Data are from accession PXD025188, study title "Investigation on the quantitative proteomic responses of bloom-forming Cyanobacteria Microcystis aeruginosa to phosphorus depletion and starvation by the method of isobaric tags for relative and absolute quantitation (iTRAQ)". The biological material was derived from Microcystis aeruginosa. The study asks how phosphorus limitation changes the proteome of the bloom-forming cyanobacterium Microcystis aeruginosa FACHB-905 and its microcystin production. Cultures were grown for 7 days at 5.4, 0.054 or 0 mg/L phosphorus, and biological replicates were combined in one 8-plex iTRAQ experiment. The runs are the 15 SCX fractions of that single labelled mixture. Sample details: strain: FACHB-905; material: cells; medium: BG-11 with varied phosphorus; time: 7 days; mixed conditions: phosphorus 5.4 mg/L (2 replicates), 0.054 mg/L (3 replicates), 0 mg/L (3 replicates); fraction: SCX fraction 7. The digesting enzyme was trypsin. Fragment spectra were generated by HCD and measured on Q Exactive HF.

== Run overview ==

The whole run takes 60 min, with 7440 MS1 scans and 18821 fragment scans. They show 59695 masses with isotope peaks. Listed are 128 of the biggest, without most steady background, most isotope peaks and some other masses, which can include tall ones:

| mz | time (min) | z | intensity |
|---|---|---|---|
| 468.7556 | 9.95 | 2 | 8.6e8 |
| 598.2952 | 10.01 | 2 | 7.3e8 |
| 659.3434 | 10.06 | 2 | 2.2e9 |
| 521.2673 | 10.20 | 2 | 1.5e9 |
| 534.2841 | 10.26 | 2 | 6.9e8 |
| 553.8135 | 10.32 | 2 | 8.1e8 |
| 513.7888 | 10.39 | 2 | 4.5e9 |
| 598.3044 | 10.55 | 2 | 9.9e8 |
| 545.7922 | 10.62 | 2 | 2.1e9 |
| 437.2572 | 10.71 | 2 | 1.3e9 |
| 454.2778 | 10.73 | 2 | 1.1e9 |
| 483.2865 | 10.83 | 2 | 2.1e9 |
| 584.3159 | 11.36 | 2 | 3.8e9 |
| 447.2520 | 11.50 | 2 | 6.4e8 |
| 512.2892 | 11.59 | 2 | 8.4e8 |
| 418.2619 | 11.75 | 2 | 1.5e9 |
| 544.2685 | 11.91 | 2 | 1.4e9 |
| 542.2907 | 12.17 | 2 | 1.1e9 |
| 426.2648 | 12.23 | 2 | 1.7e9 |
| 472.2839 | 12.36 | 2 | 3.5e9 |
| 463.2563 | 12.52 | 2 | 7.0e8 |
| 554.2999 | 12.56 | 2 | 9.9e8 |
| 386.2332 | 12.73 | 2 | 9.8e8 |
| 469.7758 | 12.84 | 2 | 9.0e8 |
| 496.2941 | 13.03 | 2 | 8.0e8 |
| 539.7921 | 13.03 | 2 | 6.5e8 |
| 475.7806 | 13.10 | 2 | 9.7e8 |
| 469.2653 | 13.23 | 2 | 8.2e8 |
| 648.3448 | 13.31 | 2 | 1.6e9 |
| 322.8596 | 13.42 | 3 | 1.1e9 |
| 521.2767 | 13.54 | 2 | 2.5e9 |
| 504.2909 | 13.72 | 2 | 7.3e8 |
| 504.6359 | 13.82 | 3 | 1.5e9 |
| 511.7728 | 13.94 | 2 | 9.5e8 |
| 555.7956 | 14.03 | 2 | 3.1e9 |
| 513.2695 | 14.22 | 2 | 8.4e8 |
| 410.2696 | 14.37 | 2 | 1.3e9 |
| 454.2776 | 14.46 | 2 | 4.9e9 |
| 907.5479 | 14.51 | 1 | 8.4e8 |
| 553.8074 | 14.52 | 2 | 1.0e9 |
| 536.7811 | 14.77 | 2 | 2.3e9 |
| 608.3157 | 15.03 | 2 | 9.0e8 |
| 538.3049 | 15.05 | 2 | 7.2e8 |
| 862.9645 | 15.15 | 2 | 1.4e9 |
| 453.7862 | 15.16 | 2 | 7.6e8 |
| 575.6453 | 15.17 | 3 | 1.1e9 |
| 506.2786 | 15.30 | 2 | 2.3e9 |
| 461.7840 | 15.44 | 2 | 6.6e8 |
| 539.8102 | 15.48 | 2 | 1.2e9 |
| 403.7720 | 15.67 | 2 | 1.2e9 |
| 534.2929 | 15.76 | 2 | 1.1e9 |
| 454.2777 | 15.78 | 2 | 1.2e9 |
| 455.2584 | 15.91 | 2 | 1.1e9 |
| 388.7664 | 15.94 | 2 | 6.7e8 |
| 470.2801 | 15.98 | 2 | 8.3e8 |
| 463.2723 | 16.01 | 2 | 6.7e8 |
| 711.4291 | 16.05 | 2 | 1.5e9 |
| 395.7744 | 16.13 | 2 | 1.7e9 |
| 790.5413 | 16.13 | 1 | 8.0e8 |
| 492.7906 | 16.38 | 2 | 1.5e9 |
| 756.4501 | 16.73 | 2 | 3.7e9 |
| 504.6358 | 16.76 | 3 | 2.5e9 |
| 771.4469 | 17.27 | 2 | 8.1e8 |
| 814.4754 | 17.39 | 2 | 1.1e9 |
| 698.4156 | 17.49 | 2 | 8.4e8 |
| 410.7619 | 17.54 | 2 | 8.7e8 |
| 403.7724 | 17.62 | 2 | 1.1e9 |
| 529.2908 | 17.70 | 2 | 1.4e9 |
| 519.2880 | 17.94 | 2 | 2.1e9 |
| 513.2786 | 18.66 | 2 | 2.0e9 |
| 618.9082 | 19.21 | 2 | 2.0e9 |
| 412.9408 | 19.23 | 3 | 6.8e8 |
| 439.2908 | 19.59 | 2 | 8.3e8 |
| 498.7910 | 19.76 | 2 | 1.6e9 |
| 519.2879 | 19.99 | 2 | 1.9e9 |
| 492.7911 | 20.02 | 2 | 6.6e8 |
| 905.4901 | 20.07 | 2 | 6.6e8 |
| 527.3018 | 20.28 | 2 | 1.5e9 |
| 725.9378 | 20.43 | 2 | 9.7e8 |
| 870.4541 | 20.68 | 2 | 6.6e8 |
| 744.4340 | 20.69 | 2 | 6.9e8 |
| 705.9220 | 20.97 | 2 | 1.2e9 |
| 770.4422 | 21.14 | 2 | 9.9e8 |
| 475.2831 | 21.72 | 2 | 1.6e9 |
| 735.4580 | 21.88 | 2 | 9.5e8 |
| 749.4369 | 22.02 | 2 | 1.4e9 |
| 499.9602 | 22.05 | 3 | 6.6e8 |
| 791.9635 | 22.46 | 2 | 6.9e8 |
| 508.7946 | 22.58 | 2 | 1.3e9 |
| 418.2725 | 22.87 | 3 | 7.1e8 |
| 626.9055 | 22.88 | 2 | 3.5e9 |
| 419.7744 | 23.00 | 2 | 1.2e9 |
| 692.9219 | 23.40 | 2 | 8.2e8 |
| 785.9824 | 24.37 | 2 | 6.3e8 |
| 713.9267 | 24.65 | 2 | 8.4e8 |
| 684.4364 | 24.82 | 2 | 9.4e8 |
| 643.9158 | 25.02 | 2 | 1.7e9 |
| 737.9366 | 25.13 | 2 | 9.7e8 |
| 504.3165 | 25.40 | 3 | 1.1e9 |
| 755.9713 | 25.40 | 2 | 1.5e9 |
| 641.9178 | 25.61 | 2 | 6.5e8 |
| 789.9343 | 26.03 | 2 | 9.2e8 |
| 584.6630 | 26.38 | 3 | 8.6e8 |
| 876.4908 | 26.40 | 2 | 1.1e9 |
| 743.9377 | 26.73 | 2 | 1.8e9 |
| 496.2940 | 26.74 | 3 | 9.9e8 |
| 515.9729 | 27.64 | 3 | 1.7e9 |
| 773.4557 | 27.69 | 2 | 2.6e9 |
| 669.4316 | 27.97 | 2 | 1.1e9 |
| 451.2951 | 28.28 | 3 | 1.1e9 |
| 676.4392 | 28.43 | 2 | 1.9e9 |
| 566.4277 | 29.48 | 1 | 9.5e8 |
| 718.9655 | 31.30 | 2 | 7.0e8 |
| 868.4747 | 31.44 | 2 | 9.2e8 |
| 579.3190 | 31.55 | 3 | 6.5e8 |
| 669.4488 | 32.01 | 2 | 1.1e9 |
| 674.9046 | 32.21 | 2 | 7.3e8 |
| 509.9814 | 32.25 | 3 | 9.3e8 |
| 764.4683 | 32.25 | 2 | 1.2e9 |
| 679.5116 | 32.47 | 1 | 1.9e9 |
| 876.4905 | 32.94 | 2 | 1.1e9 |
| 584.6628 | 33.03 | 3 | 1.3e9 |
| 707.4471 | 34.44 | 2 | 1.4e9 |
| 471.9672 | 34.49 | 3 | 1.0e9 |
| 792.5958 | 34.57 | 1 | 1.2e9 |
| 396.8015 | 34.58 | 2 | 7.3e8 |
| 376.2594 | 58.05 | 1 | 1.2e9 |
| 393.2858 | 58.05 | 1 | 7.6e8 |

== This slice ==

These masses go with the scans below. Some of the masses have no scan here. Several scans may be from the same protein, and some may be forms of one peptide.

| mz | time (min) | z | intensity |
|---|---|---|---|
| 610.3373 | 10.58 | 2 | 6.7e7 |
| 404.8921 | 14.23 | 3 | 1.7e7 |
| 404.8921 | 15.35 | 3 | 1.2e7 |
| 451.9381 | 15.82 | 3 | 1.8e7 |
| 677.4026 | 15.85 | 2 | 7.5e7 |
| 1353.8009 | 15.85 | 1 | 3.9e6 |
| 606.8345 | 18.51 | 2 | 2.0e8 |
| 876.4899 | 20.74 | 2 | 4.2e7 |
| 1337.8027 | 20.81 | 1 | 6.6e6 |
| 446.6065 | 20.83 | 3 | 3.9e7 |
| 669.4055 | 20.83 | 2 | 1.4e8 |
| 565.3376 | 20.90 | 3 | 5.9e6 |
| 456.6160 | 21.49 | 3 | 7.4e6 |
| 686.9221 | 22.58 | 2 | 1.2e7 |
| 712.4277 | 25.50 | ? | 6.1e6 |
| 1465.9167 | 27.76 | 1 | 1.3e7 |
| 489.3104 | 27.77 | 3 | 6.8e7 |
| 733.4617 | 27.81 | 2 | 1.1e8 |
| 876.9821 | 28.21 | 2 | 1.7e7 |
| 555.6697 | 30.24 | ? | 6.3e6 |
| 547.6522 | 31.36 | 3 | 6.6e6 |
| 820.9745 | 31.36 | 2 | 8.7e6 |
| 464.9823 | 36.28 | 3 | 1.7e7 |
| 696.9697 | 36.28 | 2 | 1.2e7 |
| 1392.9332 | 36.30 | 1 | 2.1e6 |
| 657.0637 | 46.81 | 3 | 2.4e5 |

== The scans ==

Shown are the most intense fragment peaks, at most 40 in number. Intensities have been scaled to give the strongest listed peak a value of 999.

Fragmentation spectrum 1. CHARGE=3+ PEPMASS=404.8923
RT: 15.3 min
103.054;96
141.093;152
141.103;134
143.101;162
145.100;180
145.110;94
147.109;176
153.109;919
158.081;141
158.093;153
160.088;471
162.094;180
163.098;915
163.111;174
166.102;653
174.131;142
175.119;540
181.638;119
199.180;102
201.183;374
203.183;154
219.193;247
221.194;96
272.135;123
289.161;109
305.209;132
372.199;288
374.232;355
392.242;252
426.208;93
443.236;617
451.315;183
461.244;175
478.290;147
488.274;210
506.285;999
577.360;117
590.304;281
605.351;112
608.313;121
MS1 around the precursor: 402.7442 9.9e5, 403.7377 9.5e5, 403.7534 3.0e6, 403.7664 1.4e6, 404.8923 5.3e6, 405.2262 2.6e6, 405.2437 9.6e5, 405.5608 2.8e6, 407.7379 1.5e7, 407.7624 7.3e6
Peak identities:
- y1-NH3, 158.093
- y1, 175.119
- y2-NH3, 272.135
- y2, 289.161
- intact tag, 305.209
- y3-H2O, 372.199
- b1, 392.242
- y4-H2O, 443.236
- y4, 461.244
- a2, 478.290
- b2-H2O, 488.274
- b2, 506.285
- a3, 577.360
- y5-H2O, 590.304
- b3, 605.351
- y5, 608.313
Matches:
1) (itraq8)-SNVFATNR - 0.99

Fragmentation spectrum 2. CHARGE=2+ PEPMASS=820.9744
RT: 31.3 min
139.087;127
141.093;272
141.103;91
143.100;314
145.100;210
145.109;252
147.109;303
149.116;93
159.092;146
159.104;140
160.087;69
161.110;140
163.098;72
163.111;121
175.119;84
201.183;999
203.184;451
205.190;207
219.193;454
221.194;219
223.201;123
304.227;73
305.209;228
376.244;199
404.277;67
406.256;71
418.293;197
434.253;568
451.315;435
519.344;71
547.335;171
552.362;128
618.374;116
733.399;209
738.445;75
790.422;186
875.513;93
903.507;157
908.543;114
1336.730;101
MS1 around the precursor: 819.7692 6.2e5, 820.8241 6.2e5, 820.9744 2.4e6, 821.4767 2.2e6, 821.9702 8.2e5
Peak identities:
- imm. W, 159.092
- intact tag, 305.209
- a1, 406.256
- b1, 434.253
- y1, 451.315
- a2, 519.344
- b2, 547.335
- y2, 552.362
- b3, 618.374
- b4, 733.399
- y3, 738.445
- b5, 790.422
- a6, 875.513
- b6, 903.507
- y5, 908.543
Matches:
1) (itraq8)-EIADGLWTK(itraq8) - 0.99

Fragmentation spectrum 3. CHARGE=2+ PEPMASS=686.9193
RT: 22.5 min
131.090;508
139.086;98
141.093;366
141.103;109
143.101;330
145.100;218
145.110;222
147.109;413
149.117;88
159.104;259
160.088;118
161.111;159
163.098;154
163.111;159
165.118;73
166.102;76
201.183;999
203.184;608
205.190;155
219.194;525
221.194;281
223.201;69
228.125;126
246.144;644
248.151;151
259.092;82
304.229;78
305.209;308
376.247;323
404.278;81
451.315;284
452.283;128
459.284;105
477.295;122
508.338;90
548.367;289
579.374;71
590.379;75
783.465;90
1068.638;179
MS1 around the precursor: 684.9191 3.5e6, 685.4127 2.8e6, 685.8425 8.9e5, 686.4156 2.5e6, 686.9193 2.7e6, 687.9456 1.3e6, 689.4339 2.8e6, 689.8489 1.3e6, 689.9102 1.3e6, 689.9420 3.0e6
Peak identities:
- intact tag, 305.209
- b1, 376.247
- y1, 451.315
- b2-H2O, 459.284
- b2, 477.295
- y2, 508.338
- y3, 579.374
- b3, 590.379
- y5, 783.465
Matches:
1) (itraq8)-ATIGFAGK(itraq8) - 0.90

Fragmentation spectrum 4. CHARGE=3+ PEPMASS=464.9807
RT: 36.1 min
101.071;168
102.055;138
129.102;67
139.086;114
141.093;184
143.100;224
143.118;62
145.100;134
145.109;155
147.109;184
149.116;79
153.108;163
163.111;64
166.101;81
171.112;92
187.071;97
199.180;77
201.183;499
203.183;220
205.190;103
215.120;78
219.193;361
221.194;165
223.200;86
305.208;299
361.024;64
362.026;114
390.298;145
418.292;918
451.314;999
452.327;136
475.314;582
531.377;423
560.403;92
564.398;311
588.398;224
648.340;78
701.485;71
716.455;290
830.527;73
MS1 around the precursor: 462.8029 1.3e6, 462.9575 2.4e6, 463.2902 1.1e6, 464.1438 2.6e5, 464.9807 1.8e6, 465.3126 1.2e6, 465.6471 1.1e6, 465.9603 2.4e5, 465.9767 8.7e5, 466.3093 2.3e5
Peak identities:
- imm. Q, 101.071
- internal-GL-CO, 143.118
- internal-GL, 171.112
- intact tag, 305.208
- a1, 390.298
- b1, 418.292
- y1, 451.314
- b2, 475.314
- a3, 560.403
- y2, 564.398
- b3, 588.398
- b4, 716.455
Matches:
1) (itraq8)-LGLQLLK(itraq8) - 0.99

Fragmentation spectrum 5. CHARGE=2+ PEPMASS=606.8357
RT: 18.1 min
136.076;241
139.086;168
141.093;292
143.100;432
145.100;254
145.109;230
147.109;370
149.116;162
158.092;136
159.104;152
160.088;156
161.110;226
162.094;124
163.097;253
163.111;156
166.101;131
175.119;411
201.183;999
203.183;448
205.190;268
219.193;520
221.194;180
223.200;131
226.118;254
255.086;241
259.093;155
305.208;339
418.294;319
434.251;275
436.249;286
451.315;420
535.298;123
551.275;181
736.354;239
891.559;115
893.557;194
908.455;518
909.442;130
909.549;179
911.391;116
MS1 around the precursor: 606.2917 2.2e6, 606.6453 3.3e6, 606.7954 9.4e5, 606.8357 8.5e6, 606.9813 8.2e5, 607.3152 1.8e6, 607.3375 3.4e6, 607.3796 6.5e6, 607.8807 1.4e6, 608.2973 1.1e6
Peak identities:
- y1-NH3, 158.092
- y1, 175.119
Matches:
1) (itraq8)-SNVFATNR - 0.60

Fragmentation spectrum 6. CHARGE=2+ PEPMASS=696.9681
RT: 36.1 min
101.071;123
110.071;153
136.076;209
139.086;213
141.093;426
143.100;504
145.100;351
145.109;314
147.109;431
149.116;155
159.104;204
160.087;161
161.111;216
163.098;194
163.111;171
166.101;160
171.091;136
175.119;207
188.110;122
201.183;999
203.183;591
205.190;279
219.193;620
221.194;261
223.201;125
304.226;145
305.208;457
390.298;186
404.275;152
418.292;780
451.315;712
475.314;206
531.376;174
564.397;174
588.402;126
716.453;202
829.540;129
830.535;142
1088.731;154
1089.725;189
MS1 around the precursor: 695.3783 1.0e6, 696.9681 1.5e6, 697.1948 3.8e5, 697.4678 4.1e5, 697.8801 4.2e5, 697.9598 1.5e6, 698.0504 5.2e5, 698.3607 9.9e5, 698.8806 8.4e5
The same neutral mass as scan 4, in a different charge state and at about the same time. The peaks in common include that scan's b1, b2, b3, b4, y1 and y2.
Peak identities:
- imm. Q, 101.071
- intact tag, 305.208
- a1, 390.298
- b1, 418.292
- y1, 451.315
- b2, 475.314
- y2, 564.397
- b3, 588.402
- b4, 716.453
- b5, 829.540
Matches:
1) (itraq8)-LGLQLLK(itraq8) - 0.99

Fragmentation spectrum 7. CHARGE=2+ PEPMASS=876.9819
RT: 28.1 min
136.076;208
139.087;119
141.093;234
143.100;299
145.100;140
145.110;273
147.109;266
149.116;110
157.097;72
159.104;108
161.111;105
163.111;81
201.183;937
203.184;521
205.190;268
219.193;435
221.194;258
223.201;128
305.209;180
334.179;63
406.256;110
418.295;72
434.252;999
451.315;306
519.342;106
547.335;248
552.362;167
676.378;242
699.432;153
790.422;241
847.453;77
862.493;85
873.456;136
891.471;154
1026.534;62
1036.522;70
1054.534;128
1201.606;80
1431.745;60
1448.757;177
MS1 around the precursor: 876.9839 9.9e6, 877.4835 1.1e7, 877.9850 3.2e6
Peak identities:
- imm. Y, 136.076
- intact tag, 305.209
- a1, 406.256
- b1, 434.252
- y1, 451.315
- a2, 519.342
- b2, 547.335
- y2, 552.362
- b3, 676.378
- y3, 699.432
- b4, 790.422
- y4, 862.493
- b5-H2O, 873.456
- b5, 891.471
- a6, 1026.534
- b6-H2O, 1036.522
- b6, 1054.534
- b7, 1201.606
Matches:
1) (itraq8)-ELQ(deam)NTYFTK(itraq8) - 0.95

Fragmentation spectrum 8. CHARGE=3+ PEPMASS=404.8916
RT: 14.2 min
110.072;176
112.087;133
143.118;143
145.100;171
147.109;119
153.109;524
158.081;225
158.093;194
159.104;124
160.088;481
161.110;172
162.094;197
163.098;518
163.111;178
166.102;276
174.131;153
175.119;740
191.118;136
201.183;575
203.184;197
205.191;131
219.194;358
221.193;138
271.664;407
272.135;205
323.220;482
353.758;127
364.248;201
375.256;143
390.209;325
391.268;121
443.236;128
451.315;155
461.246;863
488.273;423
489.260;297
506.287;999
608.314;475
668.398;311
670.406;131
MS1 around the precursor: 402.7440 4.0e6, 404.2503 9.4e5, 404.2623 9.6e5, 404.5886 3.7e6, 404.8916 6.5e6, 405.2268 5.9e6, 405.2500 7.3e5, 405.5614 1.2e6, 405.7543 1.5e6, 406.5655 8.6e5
The same precursor as scan 1. Recurring here: scan 1's b2, y1, y4 and y5.
Peak identities:
- imm. R-NH3, 112.087
- y1-NH3, 158.093
- y1, 175.119
- y2-NH3, 272.135
- a1, 364.248
- y3, 390.209
- y4-H2O, 443.236
- y4, 461.246
- b2-H2O, 488.273
- b2-NH3, 489.260
- b2, 506.287
- y5, 608.314
Matches:
1) (itraq8)-SNVFATNR - 0.99

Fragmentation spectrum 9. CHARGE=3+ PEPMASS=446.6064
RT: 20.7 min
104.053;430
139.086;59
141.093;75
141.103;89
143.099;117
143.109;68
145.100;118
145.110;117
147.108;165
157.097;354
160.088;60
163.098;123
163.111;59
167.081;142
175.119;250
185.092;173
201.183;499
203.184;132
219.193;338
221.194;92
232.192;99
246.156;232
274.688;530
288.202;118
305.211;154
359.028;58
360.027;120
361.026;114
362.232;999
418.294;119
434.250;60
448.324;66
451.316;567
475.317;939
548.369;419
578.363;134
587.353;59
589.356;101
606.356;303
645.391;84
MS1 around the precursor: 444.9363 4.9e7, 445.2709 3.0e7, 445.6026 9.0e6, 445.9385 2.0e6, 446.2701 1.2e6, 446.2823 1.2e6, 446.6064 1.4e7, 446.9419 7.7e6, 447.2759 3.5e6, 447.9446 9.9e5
Peak identities:
- imm. M, 104.053
- internal-PS-CO, 157.097
- internal-PS-H2O, 167.081
- internal-PS, 185.092
- y2^2, 274.688
- intact tag, 305.211
- b1, 362.232
- y1, 451.316
- b2, 475.317
- y2, 548.369
- a3, 578.363
- b3, 606.356
Matches:
1) (itraq8)-GLMPSPK(itraq8) - 0.90

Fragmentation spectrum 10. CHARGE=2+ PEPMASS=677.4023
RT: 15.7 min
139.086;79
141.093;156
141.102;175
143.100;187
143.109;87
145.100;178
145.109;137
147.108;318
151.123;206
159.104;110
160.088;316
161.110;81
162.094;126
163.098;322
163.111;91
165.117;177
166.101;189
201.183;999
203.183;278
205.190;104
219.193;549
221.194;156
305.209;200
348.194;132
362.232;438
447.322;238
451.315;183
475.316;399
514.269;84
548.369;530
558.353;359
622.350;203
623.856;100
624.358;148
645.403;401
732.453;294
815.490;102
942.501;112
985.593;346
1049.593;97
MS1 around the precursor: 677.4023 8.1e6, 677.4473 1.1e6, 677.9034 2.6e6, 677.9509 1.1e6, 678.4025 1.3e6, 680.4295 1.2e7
Compared with scan 9, the neutral mass is about 15.99 Da heavier. Recurring here: that scan's b1, b2, y1 and y2. Shifted by that mass: that scan's b3 to 622.350.
Peak identities:
- intact tag, 305.209
- b1, 362.232
- a2, 447.322
- y1, 451.315
- b2, 475.316
- y2, 548.369
- b3-CH4SO, 558.353
- b3, 622.350
- precursor-CH4SO^2, 645.403
- y4, 732.453
- y5-CH4SO, 815.490
Matches:
1) (itraq8)-GLM(ox)PSPK(itraq8) - 0.98

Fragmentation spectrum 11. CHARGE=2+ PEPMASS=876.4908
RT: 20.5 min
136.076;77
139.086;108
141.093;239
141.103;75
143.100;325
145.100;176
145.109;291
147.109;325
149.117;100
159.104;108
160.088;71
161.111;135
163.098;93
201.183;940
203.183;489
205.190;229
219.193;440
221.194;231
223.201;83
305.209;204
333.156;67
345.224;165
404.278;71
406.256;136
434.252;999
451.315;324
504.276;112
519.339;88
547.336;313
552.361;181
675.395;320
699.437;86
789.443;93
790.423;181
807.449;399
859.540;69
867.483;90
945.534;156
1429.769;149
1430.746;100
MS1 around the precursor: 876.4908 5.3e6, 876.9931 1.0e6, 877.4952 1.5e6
Relative to scan 7, this peptide measures about 0.98 Da lighter. Recurring here: that scan's b1, b2, y1, y2 and y3. Shifted by that mass: that scan's b3 to 675.395, b4 to 789.443.
Peak identities:
- imm. Y, 136.076
- intact tag, 305.209
- a1, 406.256
- b1, 434.252
- y1, 451.315
- a2, 519.339
- b2, 547.336
- y2, 552.361
- b3, 675.395
- y3, 699.437
- b4, 789.443
- precursor-H2O^2, 867.483
- y5-H2O, 945.534
Matches:
1) (itraq8)-ELQNTYFTK(itraq8) - 0.99

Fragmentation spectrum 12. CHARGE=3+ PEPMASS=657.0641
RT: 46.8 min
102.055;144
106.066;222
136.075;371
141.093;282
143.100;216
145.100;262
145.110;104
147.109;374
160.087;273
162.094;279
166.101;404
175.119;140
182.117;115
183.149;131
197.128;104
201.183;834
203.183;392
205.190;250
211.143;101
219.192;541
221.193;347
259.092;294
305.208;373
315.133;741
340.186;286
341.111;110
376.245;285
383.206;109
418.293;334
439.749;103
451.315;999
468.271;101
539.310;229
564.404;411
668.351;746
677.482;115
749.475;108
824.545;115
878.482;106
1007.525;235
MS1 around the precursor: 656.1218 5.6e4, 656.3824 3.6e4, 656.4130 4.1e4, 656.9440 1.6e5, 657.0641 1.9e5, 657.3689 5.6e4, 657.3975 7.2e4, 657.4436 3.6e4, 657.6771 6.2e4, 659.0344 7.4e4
Peak identities:
- imm. E, 102.055
- imm. Y, 136.075
- intact tag, 305.208
- internal-EPL, 340.186
- b1, 376.245
- y1, 451.315
- b2, 539.310
- y2, 564.404
- b3, 668.351
- y3, 677.482
- b5, 878.482
- b6, 1007.525
Matches:
1) (itraq8)-AYEPLEALTLLK(itraq8) - 0.99

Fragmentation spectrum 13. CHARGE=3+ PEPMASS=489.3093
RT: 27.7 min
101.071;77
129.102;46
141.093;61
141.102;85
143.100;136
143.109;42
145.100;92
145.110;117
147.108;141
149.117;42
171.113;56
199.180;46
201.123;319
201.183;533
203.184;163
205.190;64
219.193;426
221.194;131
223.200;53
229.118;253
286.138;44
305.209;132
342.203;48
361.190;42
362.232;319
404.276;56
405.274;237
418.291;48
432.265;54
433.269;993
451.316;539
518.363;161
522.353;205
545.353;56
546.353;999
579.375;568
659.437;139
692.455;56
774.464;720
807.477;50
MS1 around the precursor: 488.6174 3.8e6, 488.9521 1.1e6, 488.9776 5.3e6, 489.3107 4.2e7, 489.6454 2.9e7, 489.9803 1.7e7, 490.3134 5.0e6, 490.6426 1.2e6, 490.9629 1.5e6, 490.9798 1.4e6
Peak identities:
- internal-IG, 171.113
- internal-ID-CO, 201.123
- internal-ID, 229.118
- internal-DIG, 286.138
- intact tag, 305.209
- internal-LID, 342.203
- b1, 362.232
- a2, 405.274
- b2, 433.269
- y1, 451.316
- a3, 518.363
- y2, 522.353
- b3, 546.353
- y3, 579.375
- b4, 659.437
- y4, 692.455
- b5, 774.464
- y5, 807.477
Matches:
1) (itraq8)-GALIDIGAK(itraq8) - 0.99

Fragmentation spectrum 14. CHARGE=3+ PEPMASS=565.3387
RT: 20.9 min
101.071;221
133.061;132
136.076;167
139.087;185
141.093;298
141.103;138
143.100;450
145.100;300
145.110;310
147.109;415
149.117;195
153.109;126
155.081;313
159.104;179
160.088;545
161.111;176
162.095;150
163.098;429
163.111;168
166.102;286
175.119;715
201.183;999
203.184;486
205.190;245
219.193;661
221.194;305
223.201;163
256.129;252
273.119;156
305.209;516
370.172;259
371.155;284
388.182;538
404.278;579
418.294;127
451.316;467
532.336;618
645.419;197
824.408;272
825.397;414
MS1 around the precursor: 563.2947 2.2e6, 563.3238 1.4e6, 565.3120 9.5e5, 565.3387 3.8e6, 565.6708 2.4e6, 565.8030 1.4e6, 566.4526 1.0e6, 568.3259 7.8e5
Peak identities:
- imm. Q, 101.071
- y1, 133.061
- internal-PGT, 256.129
- y3-H2O, 273.119
- intact tag, 305.209
- y4-H2O, 370.172
- y4-NH3, 371.155
- y4, 388.182
- b1, 404.278
- b2, 532.336
- b3, 645.419
Matches:
1) (itraq8)-VQLATGK(itraq8)PGTN - 0.99

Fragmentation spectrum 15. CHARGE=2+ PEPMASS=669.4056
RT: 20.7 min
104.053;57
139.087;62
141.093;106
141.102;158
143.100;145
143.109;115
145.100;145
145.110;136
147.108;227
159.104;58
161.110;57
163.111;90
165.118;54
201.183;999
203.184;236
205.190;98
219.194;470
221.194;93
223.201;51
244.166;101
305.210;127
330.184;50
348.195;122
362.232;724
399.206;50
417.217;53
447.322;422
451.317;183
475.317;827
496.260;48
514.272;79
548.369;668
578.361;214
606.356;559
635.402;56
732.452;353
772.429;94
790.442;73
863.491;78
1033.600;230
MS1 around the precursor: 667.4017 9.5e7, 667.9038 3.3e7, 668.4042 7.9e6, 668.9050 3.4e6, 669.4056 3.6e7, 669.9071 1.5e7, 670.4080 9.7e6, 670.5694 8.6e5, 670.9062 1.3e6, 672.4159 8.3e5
The same neutral mass as scan 9, at another charge and at about the same time. Recurring here: scan 9's b1, b2, b3, y1 and y2.
Peak identities:
- imm. M, 104.053
- intact tag, 305.210
- b1, 362.232
- a2, 447.322
- y1, 451.317
- b2, 475.317
- y2, 548.369
- a3, 578.361
- b3, 606.356
- y3, 635.402
- y4, 732.452
- b5-H2O, 772.429
- b5, 790.442
- y5, 863.491
Matches:
1) (itraq8)-GLMPSPK(itraq8) - 0.99

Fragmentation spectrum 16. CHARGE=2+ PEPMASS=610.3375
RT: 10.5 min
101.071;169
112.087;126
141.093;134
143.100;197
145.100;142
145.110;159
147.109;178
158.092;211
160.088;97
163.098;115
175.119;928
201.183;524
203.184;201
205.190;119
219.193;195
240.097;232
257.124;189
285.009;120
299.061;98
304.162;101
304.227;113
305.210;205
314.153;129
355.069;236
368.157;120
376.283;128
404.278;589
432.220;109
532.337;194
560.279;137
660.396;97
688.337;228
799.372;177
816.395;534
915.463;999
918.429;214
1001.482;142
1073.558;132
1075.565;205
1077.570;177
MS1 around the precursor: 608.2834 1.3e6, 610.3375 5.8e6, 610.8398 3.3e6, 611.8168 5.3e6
Peak identities:
- imm. Q, 101.071
- imm. R-NH3, 112.087
- y1-NH3, 158.092
- y1, 175.119
- y2, 304.162
- intact tag, 305.210
- a1, 376.283
- b1, 404.278
- y3, 432.220
- b2, 532.337
- y4, 560.279
- b3, 660.396
- y5, 688.337
- y6-NH3, 799.372
- y6, 816.395
Matches:
1) (itraq8)-VQQQQER - 0.99

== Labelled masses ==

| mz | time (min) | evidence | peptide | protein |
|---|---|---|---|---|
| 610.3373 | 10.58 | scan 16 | (itraq8)-VQQQQER | accD |
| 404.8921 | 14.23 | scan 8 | (itraq8)-SNVFATNR | rps1 |
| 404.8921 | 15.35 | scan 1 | (itraq8)-SNVFATNR | rps1 |
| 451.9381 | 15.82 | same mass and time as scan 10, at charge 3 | (itraq8)-GLM(ox)PSPK(itraq8) | rplA |
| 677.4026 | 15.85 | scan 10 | (itraq8)-GLM(ox)PSPK(itraq8) | rplA |
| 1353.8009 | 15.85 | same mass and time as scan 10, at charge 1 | (itraq8)-GLM(ox)PSPK(itraq8) | rplA |
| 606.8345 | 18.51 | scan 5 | (itraq8)-SNVFATNR (uncertain) | rps1, if the peptide is right |
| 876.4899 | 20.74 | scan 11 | (itraq8)-ELQNTYFTK(itraq8) | apcC |
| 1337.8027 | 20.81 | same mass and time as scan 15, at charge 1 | (itraq8)-GLMPSPK(itraq8) | rplA |
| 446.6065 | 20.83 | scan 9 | (itraq8)-GLMPSPK(itraq8) | rplA |
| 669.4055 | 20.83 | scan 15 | (itraq8)-GLMPSPK(itraq8) | rplA |
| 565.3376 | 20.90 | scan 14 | (itraq8)-VQLATGK(itraq8)PGTN | apcC |
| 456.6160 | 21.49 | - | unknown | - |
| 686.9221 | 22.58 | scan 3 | (itraq8)-ATIGFAGK(itraq8) | accD |
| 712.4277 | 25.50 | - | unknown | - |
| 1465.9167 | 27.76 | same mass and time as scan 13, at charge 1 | (itraq8)-GALIDIGAK(itraq8) | rps1 |
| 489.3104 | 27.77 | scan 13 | (itraq8)-GALIDIGAK(itraq8) | rps1 |
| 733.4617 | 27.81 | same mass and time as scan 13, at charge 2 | (itraq8)-GALIDIGAK(itraq8) | rps1 |
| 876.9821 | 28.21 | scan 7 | (itraq8)-ELQ(deam)NTYFTK(itraq8) | apcC |
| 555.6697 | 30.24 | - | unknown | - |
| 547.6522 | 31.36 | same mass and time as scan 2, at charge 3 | (itraq8)-EIADGLWTK(itraq8) | accD |
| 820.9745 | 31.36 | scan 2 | (itraq8)-EIADGLWTK(itraq8) | accD |
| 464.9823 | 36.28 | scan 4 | (itraq8)-LGLQLLK(itraq8) | Aspartyl protease (B0JV70) |
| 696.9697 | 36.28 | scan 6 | (itraq8)-LGLQLLK(itraq8) | Aspartyl protease (B0JV70) |
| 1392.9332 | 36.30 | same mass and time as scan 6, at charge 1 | (itraq8)-LGLQLLK(itraq8) | Aspartyl protease (B0JV70) |
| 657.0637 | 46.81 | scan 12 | (itraq8)-AYEPLEALTLLK(itraq8) | rplA |

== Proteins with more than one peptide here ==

- Scans 1, 8 and 13: 2 peptides of 30S ribosomal protein S1 (rps1, B0JTB0). These scans cover residues 46-54 and 124-131 of its 330 residues. Scan 5 may belong here too.
- Scans 2, 3 and 16: 3 peptides of Acetyl-coenzyme A carboxylase carboxyl transferase subunit beta (accD, B0JI13). These scans cover residues 17-32 and 229-236 of its 316 residues.
- Scans 7, 11 and 14: 2 peptides of Phycobilisome 7.8 kDa linker polypeptide, allophycocyanin-associated, core (apcC, B0JRU6). These scans cover residues 21-29 and 53-63 of its 67 residues.
- Scans 9, 10, 12 and 15: 2 peptides of Large ribosomal subunit protein uL1 (rplA, B0JNQ5). These scans cover residues 20-31 and 135-141 of its 237 residues.